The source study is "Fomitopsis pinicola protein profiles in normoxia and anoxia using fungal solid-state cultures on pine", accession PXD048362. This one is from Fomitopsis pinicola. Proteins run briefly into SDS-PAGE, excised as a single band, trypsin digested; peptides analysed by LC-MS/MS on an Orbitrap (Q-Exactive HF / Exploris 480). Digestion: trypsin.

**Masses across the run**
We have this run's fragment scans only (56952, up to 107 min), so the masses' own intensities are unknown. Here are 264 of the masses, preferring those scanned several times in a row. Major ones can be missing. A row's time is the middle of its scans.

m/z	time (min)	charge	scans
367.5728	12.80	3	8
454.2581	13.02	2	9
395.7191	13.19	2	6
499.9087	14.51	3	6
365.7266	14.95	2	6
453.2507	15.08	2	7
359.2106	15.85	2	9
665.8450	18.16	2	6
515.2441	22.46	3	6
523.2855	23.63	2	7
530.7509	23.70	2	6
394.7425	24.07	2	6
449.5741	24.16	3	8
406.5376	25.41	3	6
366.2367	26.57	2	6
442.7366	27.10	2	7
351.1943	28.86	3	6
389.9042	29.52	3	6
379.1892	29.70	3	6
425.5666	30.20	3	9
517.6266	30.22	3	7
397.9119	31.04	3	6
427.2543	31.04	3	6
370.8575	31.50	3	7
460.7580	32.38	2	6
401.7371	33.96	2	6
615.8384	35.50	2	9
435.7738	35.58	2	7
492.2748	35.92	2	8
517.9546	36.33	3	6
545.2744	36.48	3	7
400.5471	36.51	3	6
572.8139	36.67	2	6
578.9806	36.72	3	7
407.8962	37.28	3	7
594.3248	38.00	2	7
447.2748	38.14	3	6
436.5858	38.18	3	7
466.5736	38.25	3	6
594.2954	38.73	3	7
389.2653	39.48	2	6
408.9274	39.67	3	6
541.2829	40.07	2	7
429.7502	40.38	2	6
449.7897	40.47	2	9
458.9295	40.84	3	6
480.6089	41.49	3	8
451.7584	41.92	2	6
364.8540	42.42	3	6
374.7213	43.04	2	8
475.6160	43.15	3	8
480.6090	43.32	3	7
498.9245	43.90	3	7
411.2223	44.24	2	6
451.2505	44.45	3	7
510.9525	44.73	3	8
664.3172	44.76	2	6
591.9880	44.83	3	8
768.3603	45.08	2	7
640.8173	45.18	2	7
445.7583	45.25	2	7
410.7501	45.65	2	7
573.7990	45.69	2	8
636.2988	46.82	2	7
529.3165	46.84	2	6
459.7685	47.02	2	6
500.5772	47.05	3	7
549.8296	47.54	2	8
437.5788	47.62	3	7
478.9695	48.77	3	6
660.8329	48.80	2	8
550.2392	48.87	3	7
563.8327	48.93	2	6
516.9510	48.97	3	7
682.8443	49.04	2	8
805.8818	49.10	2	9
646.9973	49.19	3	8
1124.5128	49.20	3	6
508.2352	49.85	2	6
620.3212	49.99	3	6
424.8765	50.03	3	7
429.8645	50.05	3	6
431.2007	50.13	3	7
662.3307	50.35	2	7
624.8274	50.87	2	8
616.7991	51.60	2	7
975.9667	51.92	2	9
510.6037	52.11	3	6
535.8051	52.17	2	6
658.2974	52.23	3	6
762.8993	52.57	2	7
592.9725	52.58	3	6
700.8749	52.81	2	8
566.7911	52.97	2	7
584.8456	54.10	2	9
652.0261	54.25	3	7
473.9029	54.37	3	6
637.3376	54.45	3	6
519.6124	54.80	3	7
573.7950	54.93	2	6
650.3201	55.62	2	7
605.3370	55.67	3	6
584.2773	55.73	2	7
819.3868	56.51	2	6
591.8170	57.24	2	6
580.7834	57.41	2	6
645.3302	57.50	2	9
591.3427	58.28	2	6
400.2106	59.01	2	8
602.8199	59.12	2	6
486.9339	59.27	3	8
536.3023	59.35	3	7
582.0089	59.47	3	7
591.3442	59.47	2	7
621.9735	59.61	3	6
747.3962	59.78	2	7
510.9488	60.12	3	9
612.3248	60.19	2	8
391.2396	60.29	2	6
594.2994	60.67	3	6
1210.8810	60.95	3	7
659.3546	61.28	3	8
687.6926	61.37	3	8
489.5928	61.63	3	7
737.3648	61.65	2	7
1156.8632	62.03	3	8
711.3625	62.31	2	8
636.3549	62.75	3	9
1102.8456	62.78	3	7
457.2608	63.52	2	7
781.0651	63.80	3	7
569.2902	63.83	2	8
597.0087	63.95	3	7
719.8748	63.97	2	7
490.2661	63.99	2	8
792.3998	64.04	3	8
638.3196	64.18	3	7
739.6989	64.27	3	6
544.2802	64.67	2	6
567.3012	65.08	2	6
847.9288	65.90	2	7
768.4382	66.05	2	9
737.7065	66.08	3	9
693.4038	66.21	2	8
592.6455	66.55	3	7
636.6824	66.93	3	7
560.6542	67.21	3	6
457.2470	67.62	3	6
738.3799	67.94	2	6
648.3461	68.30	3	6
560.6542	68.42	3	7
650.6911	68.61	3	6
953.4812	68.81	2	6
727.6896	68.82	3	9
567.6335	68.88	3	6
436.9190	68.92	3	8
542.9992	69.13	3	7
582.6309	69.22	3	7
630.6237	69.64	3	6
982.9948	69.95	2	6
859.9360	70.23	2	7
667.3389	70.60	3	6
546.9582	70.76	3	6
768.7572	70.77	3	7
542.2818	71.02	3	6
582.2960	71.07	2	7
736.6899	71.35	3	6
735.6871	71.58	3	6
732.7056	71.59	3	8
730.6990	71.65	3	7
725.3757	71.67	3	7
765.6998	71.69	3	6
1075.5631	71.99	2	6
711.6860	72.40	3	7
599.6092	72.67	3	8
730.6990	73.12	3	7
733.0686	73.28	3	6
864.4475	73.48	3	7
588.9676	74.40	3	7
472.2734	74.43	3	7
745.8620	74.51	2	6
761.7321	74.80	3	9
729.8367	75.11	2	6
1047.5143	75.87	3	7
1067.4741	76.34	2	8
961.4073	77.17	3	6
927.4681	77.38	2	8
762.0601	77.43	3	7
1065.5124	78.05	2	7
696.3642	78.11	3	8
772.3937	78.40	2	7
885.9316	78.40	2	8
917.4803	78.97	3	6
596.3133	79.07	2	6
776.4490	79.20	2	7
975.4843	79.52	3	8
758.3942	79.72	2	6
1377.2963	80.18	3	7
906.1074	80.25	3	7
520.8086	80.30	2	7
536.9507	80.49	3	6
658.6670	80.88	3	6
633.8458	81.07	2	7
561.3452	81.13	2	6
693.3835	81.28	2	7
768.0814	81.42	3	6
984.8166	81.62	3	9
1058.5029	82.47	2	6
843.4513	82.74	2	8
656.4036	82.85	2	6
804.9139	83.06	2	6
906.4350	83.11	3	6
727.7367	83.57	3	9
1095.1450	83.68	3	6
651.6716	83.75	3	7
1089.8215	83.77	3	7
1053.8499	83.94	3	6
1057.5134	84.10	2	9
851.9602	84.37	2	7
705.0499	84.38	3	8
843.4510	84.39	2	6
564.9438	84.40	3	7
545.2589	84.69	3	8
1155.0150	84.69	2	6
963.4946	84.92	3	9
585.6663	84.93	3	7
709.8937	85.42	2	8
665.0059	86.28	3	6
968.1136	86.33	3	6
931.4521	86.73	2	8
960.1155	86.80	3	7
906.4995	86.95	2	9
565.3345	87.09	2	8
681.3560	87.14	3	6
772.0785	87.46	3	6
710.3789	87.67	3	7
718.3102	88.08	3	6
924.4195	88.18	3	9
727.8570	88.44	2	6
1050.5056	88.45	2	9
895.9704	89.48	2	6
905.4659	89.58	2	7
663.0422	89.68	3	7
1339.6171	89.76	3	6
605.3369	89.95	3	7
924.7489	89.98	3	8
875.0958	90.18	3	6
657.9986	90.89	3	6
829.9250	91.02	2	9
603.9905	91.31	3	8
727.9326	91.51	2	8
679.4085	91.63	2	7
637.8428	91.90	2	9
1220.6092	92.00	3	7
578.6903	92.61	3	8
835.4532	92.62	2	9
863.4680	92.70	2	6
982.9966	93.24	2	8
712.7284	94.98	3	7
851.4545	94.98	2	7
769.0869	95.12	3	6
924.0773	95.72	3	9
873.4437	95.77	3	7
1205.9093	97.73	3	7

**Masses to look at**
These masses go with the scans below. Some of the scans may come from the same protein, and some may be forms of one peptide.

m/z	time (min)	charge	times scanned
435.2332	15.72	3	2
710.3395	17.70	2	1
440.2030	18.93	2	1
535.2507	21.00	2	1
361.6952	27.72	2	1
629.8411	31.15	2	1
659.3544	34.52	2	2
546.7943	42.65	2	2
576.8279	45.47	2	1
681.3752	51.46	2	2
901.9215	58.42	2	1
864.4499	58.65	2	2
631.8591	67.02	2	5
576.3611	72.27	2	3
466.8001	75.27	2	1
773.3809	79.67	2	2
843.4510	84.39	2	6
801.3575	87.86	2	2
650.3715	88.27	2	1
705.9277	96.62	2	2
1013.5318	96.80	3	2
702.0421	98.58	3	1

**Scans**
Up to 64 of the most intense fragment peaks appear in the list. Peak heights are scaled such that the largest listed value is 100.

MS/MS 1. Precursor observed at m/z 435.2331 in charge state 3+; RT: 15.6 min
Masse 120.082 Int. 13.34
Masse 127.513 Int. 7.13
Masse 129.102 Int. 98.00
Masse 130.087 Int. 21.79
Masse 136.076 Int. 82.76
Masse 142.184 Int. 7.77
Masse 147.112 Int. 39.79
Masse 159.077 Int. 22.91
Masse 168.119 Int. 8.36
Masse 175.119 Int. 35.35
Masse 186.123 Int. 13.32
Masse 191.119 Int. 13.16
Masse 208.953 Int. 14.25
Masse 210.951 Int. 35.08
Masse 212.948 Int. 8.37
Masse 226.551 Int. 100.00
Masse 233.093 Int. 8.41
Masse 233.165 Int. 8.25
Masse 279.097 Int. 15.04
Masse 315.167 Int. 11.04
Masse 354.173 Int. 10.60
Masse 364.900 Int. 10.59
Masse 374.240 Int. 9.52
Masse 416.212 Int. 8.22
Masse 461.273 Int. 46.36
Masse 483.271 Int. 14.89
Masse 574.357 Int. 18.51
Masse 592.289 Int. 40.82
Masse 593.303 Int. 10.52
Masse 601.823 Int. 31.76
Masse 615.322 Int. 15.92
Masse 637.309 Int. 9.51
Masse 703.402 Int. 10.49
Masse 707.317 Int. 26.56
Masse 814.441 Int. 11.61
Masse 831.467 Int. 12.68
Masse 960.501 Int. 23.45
Annotation: y1 +K at 147.112 | y4 +GGI at 374.240 | y5 +S at 461.273 | y6 +L at 574.357 | y7 +E at 703.402 | y8 +Q at 831.467 | y9 +E at 960.501 | y12^2+ +GGK at 601.823 | b2 +TG at 159.077 | y1-18 at 129.102 | y1-17 at 130.087 | y8-17 at 814.441 | y12-17^2+ at 593.303 | internal-GKE at 315.167
Putative peptide: TGGKEQELSGGIK
Est. probability: 0.99

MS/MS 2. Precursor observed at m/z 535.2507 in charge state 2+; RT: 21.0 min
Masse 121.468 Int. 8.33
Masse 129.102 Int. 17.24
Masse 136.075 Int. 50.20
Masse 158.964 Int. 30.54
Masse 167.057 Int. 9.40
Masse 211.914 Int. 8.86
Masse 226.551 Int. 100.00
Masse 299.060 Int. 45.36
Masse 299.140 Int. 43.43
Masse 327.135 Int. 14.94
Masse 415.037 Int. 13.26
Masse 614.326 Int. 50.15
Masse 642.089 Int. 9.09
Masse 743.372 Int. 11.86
Annotation: y6 at 614.326 | y7 +E at 743.372 | b2 +YY at 327.135 | a2 at 299.140 | Y immonium at 136.075
Putative peptide: YYEPGSPTR
Est. probability: 0.90

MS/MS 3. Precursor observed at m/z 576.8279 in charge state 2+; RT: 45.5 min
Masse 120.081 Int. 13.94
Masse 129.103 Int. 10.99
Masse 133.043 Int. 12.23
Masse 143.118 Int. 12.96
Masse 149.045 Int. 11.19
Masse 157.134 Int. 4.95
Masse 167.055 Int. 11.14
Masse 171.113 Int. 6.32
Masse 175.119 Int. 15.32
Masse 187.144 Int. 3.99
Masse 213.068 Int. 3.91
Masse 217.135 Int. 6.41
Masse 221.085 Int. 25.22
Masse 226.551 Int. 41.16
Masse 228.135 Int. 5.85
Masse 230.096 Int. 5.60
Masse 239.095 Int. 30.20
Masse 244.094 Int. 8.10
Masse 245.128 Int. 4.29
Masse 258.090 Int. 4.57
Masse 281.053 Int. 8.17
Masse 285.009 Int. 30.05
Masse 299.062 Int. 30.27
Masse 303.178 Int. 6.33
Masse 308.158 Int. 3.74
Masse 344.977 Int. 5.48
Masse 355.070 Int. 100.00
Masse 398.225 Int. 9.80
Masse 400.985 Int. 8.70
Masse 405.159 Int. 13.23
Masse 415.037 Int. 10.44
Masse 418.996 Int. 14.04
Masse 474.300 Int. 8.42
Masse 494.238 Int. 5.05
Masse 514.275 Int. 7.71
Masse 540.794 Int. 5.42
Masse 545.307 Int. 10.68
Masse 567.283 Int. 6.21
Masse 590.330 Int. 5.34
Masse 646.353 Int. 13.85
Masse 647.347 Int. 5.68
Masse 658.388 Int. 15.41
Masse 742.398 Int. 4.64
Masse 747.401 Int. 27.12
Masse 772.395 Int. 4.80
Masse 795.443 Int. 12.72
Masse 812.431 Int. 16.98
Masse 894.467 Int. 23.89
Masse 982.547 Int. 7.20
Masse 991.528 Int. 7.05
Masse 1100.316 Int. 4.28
Annotation: -
Putative peptide: none found
Part of the spectrum fits: C[Carbamidomethyl]PFTGDVSIR, 2+, precursor 576.28. Ions: y1 at 175.119 | b2 at 258.090 | b3 at 405.159 | y4 at 474.300 | y6 at 646.353 | y7 at 747.401 | y8 at 894.467

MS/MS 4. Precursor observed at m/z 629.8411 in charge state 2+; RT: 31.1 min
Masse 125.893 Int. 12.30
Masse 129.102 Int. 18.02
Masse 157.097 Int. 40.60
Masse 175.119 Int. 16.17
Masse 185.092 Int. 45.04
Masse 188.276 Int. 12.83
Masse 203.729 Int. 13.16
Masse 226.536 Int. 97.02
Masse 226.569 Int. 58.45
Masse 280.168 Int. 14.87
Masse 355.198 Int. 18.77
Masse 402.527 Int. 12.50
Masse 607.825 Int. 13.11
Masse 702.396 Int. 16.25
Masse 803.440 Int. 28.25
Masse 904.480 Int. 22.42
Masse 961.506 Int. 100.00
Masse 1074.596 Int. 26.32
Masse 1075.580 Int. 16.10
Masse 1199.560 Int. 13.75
Annotation: y1 +R at 175.119 | y7 at 702.396 | y8 +T at 803.440 | y9 +T at 904.480 | y10 +G at 961.506 | y11 +L at 1074.596 | b2 +SP at 185.092 | b4 +LG at 355.198 | b3-18 at 280.168 | a2 at 157.097
Putative peptide: SPLGTTAAQVASR
Est. probability: 0.99

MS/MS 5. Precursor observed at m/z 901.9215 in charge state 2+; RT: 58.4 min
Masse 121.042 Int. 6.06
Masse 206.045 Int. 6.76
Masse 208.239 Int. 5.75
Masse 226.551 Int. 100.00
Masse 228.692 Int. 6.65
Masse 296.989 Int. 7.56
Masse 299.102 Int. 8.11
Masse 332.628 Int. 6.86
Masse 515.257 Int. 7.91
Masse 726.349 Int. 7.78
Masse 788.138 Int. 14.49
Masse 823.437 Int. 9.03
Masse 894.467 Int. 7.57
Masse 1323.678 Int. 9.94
Annotation: y9 at 823.437 | y10 +A at 894.467 | y15 at 1323.678 | b3-18 at 299.102
Putative peptide: DNSYGPGFAAAGGGVYATK
Est. probability: 0.60

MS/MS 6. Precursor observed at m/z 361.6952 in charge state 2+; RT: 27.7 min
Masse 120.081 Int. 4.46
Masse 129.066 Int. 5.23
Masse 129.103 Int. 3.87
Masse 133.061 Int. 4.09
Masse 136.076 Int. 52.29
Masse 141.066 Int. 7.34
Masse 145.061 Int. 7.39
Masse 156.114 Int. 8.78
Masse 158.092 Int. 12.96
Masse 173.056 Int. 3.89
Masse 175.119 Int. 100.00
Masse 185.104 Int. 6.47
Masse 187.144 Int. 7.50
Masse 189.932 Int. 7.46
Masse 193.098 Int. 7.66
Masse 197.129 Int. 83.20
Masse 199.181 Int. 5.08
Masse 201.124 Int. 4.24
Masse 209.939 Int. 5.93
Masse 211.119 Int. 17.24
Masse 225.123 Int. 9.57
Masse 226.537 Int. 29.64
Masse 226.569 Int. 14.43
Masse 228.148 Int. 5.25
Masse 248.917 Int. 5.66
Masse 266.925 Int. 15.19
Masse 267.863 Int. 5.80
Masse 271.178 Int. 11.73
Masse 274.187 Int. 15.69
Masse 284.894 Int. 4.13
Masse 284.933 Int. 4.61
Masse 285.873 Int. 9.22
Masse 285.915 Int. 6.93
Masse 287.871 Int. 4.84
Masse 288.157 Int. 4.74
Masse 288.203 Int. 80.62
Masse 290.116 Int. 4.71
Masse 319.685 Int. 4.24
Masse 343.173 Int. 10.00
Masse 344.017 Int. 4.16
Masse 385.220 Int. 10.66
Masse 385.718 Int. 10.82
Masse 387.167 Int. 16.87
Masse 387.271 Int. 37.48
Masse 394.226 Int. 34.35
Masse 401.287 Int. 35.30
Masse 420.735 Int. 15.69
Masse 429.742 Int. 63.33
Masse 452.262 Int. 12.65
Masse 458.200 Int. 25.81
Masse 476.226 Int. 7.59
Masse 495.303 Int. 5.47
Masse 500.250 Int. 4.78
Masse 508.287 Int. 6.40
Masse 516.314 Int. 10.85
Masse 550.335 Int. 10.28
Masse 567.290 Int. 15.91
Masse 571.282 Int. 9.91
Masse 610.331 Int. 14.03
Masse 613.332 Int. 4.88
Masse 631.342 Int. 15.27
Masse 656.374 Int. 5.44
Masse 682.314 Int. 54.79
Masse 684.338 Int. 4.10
Annotation: -
Putative peptide: none found

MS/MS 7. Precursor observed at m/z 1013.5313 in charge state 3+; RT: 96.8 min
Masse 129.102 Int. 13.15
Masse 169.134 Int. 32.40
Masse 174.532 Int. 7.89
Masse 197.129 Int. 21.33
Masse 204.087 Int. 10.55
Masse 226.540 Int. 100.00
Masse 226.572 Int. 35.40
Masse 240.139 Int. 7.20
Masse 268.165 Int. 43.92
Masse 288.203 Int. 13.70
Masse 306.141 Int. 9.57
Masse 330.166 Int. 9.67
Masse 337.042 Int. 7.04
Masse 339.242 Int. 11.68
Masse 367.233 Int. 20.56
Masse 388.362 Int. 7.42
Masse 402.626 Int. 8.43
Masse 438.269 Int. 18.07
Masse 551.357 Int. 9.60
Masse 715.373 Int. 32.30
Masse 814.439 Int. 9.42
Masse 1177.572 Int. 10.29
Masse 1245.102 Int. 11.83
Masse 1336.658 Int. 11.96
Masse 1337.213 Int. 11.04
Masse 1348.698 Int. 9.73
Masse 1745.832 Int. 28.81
Annotation: y2 +LR at 288.203 | y6 at 715.373 | y7 +V at 814.439 | y10 +ESF at 1177.572 | y16 at 1745.832 | b2 +PV at 197.129 | b3 +A at 268.165 | b4 +V at 367.233 | b5 +A at 438.269 | b6 +L at 551.357 | a2 at 169.134 | internal-SLE at 330.166
Putative peptide: PVAVALWSLEVKPGEDGIESFVPQSDLR
Est. probability: 0.90

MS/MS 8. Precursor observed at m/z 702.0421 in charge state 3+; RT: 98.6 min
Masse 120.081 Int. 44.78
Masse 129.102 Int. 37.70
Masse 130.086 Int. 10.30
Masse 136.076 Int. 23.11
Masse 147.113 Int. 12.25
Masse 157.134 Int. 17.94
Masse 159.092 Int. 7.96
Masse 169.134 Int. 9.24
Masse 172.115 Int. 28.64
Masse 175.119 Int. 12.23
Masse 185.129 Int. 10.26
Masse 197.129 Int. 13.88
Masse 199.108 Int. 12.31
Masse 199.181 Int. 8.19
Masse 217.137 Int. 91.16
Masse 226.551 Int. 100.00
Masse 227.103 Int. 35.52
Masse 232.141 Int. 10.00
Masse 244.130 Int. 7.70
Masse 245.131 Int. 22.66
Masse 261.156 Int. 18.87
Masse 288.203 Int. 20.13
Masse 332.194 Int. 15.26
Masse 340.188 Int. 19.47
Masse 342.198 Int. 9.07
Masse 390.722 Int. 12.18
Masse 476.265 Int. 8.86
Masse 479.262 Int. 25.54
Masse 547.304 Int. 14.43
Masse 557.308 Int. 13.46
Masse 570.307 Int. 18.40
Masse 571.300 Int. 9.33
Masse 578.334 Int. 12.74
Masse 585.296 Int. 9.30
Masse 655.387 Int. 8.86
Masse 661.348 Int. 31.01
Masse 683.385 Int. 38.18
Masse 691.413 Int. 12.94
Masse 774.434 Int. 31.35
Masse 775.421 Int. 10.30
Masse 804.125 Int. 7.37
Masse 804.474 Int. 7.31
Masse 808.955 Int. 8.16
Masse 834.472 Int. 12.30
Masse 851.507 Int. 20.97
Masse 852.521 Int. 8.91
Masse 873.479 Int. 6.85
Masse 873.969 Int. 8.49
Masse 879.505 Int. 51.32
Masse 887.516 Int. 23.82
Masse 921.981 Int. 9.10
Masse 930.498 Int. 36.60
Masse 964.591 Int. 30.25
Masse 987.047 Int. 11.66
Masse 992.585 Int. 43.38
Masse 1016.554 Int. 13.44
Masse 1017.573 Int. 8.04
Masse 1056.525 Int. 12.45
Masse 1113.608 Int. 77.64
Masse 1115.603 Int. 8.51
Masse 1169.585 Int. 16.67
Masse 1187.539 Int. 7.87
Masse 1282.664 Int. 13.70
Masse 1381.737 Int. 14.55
Annotation: y1 +K at 147.113 | y2 +N at 261.156 | y3 +A at 332.194 | y4 +F at 479.262 | y5 +V at 578.334 | y6 +L at 691.413 | y14^2+ at 808.955 | y15^2+ +E at 873.479 | y16^2+ +N at 930.498 | y17^2+ +L at 987.047 | b2 +ML at 245.131 | b10 at 1187.539 | y1-18 at 129.102 | y1-17 at 130.086 | y2-17 at 244.130 | y16-17^2+ at 921.981 | a2 at 217.137 | F immonium at 120.081
Putative peptide: MLNEDELRDALLLVFANK
Est. probability: 0.99

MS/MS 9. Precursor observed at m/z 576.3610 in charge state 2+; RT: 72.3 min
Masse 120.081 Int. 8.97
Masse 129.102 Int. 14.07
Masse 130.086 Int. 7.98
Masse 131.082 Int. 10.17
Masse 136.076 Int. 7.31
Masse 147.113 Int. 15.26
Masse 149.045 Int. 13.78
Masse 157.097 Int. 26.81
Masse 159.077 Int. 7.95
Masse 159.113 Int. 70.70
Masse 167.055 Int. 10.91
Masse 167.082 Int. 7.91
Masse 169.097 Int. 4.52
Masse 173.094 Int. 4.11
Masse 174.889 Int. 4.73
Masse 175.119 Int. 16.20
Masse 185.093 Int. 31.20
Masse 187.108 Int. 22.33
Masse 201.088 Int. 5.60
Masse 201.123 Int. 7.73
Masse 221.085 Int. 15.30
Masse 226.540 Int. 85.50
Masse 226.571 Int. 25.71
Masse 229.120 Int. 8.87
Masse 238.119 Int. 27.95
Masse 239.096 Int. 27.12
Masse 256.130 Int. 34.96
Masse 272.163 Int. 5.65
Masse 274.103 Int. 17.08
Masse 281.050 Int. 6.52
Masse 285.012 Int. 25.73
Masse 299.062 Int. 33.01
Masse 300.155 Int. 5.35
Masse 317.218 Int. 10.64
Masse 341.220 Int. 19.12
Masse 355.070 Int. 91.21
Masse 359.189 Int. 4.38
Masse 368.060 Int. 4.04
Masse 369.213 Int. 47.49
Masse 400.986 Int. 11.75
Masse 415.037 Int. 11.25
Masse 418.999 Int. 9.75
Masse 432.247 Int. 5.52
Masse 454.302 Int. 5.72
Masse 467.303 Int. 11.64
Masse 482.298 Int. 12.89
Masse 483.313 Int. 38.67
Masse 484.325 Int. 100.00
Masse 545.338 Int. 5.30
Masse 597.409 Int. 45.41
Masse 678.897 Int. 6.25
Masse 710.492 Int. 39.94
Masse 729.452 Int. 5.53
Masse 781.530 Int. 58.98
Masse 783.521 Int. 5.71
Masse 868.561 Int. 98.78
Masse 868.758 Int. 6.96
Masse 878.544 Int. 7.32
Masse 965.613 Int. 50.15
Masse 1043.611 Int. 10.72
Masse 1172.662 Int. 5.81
Annotation: y1 +R at 175.119 | y4 +PLV at 484.325 | y5 +I at 597.409 | y6 +L at 710.492 | y7 +A at 781.530 | y8 +S at 868.561 | y9 +P at 965.613 | y9^2+ at 483.313 | b2 +SV at 187.108 | y4-17 at 467.303 | b2-18 at 169.097 | a2 at 159.113 | internal-SA-28 at 131.082 | internal-PS-28 at 157.097 | internal-SA at 159.077 | internal-PS-18 at 167.082 | internal-PS at 185.093 | internal-PSA-18 at 238.119 | internal-PSA at 256.130 | internal-SAL at 272.163 | internal-PSAL at 369.213 | internal-PSALI at 482.298
Putative peptide: SVPSALIPLVR
Est. probability: 0.99
Likely interfering peptide: VSADIAEADKAILDGLK, 3+, precursor 576.98. Ions: y1 at 147.113 | y3 at 317.218 | y4 at 432.247 | y7 at 729.452 | y10 at 1043.611

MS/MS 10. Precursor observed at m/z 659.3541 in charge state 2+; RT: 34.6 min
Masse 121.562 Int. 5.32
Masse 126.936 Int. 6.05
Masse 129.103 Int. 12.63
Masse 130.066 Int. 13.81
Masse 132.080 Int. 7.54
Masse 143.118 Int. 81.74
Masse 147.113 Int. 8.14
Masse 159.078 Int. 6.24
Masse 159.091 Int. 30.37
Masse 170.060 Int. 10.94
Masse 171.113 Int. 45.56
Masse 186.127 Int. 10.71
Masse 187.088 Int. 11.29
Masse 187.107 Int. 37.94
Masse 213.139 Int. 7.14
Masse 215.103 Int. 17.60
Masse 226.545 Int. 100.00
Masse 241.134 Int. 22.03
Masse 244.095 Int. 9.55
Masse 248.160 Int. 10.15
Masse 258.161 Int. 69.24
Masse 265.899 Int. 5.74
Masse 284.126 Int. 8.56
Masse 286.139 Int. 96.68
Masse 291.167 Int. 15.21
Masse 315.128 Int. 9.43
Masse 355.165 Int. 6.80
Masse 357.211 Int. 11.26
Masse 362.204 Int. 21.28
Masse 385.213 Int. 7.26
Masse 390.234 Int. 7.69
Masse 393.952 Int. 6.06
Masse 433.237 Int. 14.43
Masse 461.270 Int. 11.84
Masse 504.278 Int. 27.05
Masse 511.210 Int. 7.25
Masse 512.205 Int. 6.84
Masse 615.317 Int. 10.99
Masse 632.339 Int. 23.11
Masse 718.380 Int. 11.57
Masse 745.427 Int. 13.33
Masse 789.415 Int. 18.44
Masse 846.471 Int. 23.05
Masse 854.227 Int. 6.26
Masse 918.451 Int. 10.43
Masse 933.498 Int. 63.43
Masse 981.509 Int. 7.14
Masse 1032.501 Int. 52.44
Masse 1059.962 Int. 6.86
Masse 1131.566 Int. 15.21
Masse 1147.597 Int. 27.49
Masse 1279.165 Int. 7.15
Annotation: y1 +K at 147.113 | y2 +T at 248.160 | y3 +N at 362.204 | y4 +A at 433.237 | y5 +A at 504.278 | y6 +Q at 632.339 | y7 +L at 745.427 | y8 +T at 846.471 | y9 +S at 933.498 | y11 +DV at 1147.597 | b2 +AV at 171.113 | b3 +D at 286.139 | b4 +V at 385.213 | y1-18 at 129.103 | y6-17 at 615.317 | a2 at 143.118 | a4 at 357.211 | internal-VS at 187.107 | internal-VD at 215.103
Putative peptide: AVDVSTLQAANTK
Est. probability: 0.99

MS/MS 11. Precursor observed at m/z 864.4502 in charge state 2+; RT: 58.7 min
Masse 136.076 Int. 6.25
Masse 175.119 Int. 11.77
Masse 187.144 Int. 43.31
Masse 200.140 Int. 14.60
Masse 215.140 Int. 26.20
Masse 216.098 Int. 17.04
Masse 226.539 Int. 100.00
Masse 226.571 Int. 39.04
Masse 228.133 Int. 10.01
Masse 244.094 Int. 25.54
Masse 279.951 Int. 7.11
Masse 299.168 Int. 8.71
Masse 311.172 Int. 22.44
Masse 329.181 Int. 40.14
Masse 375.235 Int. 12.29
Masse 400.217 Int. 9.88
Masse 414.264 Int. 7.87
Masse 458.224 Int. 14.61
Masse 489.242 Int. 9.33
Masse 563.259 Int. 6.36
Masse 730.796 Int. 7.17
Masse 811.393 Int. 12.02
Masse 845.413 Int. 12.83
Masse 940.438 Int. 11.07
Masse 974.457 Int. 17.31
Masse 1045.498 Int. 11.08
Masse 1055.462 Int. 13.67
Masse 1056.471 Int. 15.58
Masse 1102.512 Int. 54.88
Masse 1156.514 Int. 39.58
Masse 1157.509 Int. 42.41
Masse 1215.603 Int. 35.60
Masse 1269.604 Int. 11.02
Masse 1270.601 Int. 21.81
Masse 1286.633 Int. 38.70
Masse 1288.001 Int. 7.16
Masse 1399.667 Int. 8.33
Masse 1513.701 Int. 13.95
Annotation: y1 +R at 175.119 | y4 +ENA at 489.242 | y7 +LQD at 845.413 | y8 +E at 974.457 | y9 +A at 1045.498 | y10 +G at 1102.512 | y11 +L at 1215.603 | y12 +A at 1286.633 | b2 +IT at 215.140 | b3 +N at 329.181 | y12-17 at 1269.604 | b3-18 at 311.172 | a2 at 187.144 | internal-NI-28 at 200.140 | internal-TN at 216.098 | internal-NI at 228.133 | internal-QD at 244.094 | internal-TNIA at 400.217
Putative peptide: ITNIALGAELQDENAR
Est. probability: 0.99

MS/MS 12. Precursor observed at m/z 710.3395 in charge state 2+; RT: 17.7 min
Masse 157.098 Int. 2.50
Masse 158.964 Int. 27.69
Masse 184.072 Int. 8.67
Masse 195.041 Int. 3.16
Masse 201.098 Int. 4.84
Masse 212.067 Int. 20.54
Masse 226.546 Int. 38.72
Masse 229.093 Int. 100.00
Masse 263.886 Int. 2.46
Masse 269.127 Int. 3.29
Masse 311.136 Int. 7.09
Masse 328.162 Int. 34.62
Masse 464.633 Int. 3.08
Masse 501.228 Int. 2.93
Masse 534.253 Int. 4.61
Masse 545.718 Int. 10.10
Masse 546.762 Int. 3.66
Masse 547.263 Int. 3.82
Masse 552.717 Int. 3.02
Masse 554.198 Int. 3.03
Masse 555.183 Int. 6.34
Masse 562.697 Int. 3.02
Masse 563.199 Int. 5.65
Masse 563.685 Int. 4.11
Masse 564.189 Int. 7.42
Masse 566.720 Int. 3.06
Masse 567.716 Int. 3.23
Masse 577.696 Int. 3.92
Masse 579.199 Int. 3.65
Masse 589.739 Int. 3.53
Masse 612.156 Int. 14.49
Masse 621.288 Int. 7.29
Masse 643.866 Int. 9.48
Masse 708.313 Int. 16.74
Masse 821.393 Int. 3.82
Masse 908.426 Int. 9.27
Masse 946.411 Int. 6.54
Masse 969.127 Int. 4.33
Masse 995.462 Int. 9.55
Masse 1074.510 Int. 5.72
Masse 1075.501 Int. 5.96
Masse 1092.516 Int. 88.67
Annotation: y5 at 534.253 | y6 +S at 621.288 | y7 +S at 708.313 | y8 +I at 821.393 | y9 +S at 908.426 | y10 +S at 995.462 | y11 +P at 1092.516 | y11^2+ at 546.762 | b2 +NN at 229.093 | b3 +V at 328.162 | y11-18 at 1074.510 | y11-17 at 1075.501 | b2-17 at 212.067 | b3-17 at 311.136 | a2 at 201.098 | y11^2+ M+1 at 547.263
Putative peptide: NNVPSSISSGSNEK
Est. probability: 0.99

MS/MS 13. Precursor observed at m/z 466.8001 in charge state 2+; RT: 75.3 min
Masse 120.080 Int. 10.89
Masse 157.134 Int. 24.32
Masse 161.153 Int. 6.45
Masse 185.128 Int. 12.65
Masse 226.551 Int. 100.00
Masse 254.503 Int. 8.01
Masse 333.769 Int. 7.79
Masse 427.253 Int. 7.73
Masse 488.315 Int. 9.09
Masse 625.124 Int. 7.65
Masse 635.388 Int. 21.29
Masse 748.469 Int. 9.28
Annotation: y4 at 488.315 | y5 +F at 635.388 | y6 +I at 748.469 | b2 +AL at 185.128 | a2 at 157.134 | F immonium at 120.080
Putative peptide: ALIFTLVR
Est. probability: 0.75
Other possibilities: ALLFTLVR (prob. 0.15)
Leucine and isoleucine cannot be told apart here.

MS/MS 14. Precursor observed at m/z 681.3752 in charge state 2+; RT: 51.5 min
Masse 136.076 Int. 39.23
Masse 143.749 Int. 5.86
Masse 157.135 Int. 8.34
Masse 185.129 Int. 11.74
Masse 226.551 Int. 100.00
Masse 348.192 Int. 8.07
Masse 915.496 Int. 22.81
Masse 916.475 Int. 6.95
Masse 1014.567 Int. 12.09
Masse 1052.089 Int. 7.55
Annotation: y9 at 915.496 | y10 +V at 1014.567 | b2 +LA at 185.129 | b3 +Y at 348.192 | a2 at 157.135 | Y immonium at 136.076
Putative peptide: LAYVNDNGAAIIK
Est. probability: 0.90

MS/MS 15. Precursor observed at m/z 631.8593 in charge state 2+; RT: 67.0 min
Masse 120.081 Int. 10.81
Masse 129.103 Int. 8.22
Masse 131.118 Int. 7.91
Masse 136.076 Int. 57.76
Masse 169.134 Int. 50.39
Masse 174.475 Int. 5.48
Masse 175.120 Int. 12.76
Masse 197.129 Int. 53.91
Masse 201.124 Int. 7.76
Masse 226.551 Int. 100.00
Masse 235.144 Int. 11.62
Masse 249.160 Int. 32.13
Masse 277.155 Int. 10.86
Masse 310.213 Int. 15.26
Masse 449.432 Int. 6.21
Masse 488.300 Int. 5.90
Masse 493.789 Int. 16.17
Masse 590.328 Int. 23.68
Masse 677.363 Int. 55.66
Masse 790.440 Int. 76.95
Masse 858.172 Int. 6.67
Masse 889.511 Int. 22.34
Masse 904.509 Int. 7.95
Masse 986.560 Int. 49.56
Annotation: y1 +R at 175.120 | y6 at 590.328 | y7 +S at 677.363 | y8 +I at 790.440 | y9 +V at 889.511 | y10 +P at 986.560 | y10^2+ at 493.789 | b2 +YL at 277.155 | a2 at 249.160 | internal-PV-28 at 169.134 | internal-PV at 197.129 | internal-IS at 201.124 | internal-LPV at 310.213 | Y immonium at 136.076
Putative peptide: YLPVISGLSSAR
Est. probability: 0.99

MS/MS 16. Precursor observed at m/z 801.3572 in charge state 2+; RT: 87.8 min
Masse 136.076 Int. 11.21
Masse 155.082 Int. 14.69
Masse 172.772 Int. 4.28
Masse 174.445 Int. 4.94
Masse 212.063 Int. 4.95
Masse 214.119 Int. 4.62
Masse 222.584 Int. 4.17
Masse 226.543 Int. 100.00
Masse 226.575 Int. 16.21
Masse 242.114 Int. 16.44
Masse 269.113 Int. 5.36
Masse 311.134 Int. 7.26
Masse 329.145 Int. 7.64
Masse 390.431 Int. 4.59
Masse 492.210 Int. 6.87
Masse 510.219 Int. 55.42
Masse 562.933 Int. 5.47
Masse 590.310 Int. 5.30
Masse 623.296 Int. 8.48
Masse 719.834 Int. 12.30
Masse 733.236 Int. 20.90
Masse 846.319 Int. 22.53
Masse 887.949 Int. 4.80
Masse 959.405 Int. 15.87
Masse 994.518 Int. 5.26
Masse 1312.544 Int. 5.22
Annotation: -
Putative peptide: unassigned

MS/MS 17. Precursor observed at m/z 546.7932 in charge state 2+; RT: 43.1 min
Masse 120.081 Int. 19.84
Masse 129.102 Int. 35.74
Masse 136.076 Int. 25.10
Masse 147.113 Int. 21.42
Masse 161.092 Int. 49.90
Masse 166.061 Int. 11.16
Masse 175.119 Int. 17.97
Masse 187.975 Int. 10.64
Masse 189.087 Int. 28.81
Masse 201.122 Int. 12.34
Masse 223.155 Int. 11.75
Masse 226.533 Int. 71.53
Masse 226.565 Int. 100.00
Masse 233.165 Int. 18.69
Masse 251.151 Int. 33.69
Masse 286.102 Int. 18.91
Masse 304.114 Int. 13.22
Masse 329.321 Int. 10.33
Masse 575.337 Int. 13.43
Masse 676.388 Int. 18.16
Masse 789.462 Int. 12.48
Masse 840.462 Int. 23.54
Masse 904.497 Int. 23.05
Annotation: y1 +K at 147.113 | y5 at 575.337 | y6 +T at 676.388 | y7 +L at 789.462 | y8 +D at 904.497 | b2 +TS at 189.087 | b3 +D at 304.114 | y1-18 at 129.102 | b3-18 at 286.102 | a2 at 161.092
Putative peptide: TSDLTSELVK
Est. probability: 0.99

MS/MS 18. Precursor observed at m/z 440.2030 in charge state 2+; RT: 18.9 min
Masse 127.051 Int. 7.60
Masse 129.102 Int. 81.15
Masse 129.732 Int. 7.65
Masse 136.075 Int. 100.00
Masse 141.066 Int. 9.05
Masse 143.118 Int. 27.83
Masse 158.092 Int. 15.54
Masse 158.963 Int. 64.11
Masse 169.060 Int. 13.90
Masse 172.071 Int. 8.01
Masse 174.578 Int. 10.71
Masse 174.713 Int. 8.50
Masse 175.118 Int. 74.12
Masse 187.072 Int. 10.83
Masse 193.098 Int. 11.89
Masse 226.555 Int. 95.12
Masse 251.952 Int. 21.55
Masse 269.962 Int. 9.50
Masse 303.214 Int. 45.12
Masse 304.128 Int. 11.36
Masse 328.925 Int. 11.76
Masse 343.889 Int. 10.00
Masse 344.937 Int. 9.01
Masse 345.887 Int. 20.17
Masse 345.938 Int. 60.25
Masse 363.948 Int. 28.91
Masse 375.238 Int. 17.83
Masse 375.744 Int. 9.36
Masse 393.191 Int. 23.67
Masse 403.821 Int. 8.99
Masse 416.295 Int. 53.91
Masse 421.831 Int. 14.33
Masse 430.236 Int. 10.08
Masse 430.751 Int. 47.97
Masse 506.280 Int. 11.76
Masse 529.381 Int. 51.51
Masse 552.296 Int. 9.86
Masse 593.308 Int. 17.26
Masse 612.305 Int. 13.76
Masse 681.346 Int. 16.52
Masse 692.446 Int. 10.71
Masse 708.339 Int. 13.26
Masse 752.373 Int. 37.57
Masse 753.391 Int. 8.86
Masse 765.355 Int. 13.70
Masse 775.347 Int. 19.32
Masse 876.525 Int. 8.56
Annotation: y1 +R at 175.118 | y3 +SM at 393.191 | y4 +L at 506.280 | y5 +S at 593.308 | y6 +D at 708.339 | y7 +G at 765.355 | b2 +NG at 172.071 | y1-17 at 158.092
Putative peptide: NGDSLSMR
Est. probability: 0.90

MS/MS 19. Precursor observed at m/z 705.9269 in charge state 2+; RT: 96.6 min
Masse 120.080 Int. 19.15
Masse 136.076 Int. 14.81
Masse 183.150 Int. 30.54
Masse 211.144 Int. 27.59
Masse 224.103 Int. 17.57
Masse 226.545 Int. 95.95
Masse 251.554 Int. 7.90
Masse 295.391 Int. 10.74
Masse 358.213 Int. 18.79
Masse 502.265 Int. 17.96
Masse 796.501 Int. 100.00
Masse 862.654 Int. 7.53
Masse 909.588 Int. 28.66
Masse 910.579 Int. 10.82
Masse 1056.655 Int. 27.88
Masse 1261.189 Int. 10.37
Annotation: y7 at 796.501 | y8 +I at 909.588 | y9 +F at 1056.655 | b5 at 502.265 | b3-18 at 224.103 | internal-PI-28 at 183.150 | internal-PI at 211.144 | internal-PIF at 358.213 | F immonium at 120.080
Putative peptide: GSPIFIPILAINR
Est. probability: 0.90

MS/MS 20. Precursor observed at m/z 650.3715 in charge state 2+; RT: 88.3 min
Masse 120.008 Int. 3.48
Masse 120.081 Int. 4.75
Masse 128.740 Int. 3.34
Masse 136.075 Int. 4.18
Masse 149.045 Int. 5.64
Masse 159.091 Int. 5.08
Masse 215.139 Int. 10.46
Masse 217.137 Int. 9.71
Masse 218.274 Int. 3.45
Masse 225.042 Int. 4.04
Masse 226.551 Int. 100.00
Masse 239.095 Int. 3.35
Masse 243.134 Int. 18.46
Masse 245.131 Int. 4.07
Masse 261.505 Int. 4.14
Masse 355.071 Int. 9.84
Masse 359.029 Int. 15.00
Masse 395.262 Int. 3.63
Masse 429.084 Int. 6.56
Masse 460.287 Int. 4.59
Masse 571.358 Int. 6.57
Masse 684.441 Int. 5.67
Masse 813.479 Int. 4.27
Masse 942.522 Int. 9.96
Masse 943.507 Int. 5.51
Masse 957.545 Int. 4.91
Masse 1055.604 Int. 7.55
Annotation: y5 at 571.358 | y6 +L at 684.441 | y7 +E at 813.479 | y8 +E at 942.522 | y9 +L at 1055.604 | b2 +ML at 245.131 | a2 at 217.137
Putative peptide: MLLEELSLVPR
Est. probability: 0.99

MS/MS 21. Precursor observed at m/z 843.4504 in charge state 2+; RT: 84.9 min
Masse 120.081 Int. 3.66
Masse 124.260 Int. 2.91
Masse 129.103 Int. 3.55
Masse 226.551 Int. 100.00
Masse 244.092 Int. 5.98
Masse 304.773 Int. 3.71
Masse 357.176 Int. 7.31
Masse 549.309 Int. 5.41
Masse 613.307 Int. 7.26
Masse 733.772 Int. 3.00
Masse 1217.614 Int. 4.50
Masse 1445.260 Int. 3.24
Annotation: b3 +DGA at 244.092 | b4 +L at 357.176 | F immonium at 120.081
Putative peptide: DGALYFIVM[Oxidation]SVLVSR
Est. probability: 0.35

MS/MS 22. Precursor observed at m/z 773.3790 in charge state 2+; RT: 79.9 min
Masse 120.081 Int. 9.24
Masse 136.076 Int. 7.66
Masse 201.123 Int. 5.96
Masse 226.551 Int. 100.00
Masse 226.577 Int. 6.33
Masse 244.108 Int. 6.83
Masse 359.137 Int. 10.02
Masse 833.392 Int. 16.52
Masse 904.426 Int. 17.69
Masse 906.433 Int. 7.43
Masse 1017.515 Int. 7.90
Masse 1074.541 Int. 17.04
Annotation: y8 at 833.392 | y9 +A at 904.426 | y10 +I at 1017.515 | y11 +G at 1074.541 | b2 +GW at 244.108 | b3 +D at 359.137
Putative peptide: GWDIGIAGMQVGGER
Est. probability: 0.90

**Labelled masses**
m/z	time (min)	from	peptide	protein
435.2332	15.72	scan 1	TGGKEQELSGGIK	FK506-binding protein (S8DYZ1)
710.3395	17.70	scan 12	NNVPSSISSGSNEK	GH16 domain-containing protein (S8ECG5)
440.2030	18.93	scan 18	NGDSLSMR	FK506-binding protein (S8DYZ1)
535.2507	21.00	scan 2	YYEPGSPTR	MTHFR SAM-binding regulatory domain-containing protein (S8E8Z4)
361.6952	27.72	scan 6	unlabelled	-
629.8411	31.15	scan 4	SPLGTTAAQVASR	Very-long-chain (3R)-3-hydroxyacyl-CoA dehydratase (S8EH73)
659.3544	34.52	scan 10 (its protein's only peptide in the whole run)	AVDVSTLQAANTK	Carboxylesterase type B domain-containing protein (S8F826) (rests on one peptide)
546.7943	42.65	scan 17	TSDLTSELVK	MTHFR SAM-binding regulatory domain-containing protein (S8E8Z4)
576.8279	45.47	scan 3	unlabelled	-
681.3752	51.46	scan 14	LAYVNDNGAAIIK	GH16 domain-containing protein (S8ECG5)
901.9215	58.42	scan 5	DNSYGPGFAAAGGGVYATK (uncertain)	GH16 domain-containing protein (S8ECG5), if the peptide is right
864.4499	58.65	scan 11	ITNIALGAELQDENAR	FK506-binding protein (S8DYZ1)
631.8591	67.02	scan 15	YLPVISGLSSAR	Very-long-chain (3R)-3-hydroxyacyl-CoA dehydratase (S8EH73)
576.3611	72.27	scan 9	SVPSALIPLVR	Very-long-chain (3R)-3-hydroxyacyl-CoA dehydratase (S8EH73)
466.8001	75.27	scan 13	ALIFTLVR (I or L uncertain)	Cytochrome P450 (S8EJM6)
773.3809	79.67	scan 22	GWDIGIAGMQVGGER	FK506-binding protein (S8DYZ1)
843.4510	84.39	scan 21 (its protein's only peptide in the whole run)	DGALYFIVM[Oxidation]SVLVSR (only a guess)	DUF6533 domain-containing protein (S8EHE0), if the peptide is right (rests on one peptide)
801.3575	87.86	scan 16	unlabelled	-
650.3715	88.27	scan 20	MLLEELSLVPR	MTHFR SAM-binding regulatory domain-containing protein (S8E8Z4)
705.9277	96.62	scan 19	GSPIFIPILAINR	Cytochrome P450 (S8EJM6)
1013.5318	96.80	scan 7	PVAVALWSLEVKPGEDGIESFVPQSDLR	FK506-binding protein (S8DYZ1)
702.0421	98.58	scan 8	MLNEDELRDALLLVFANK	ADP-ribosylation factor (A0A165SV90)

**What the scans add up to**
- Scans 1, 7, 11, 18 and 22: 5 peptides of FK506-binding protein (FOMPIDRAFT_1024919, S8DYZ1, Fomitopsis schrenkii). These scans cover residues 2-45, 261-273, 287-294 and 326-340 of its 374 residues.
- Scans 2, 17 and 20: 3 peptides of MTHFR SAM-binding regulatory domain-containing protein (FOMPIDRAFT_1023440, S8E8Z4, Fomitopsis schrenkii). These scans cover residues 59-68, 289-299 and 544-552 of its 603 residues.
- Scans 4, 9 and 15: 3 peptides of Very-long-chain (3R)-3-hydroxyacyl-CoA dehydratase (FOMPIDRAFT_1021776, S8EH73, Fomitopsis schrenkii). These scans cover residues 69-80, 86-96 and 130-142 of its 299 residues.
- Scans 12 and 14: 2 peptides of GH16 domain-containing protein (FOMPIDRAFT_159947, S8ECG5, Fomitopsis schrenkii). These scans cover residues 64-76 and 220-233 of its 396 residues. Scan 5 may belong here too.
- Scans 13 and 19: 2 peptides of Cytochrome P450 (FOMPIDRAFT_1045390, S8EJM6, Fomitopsis schrenkii). These scans cover residues 427-439 and 495-502 of its 546 residues.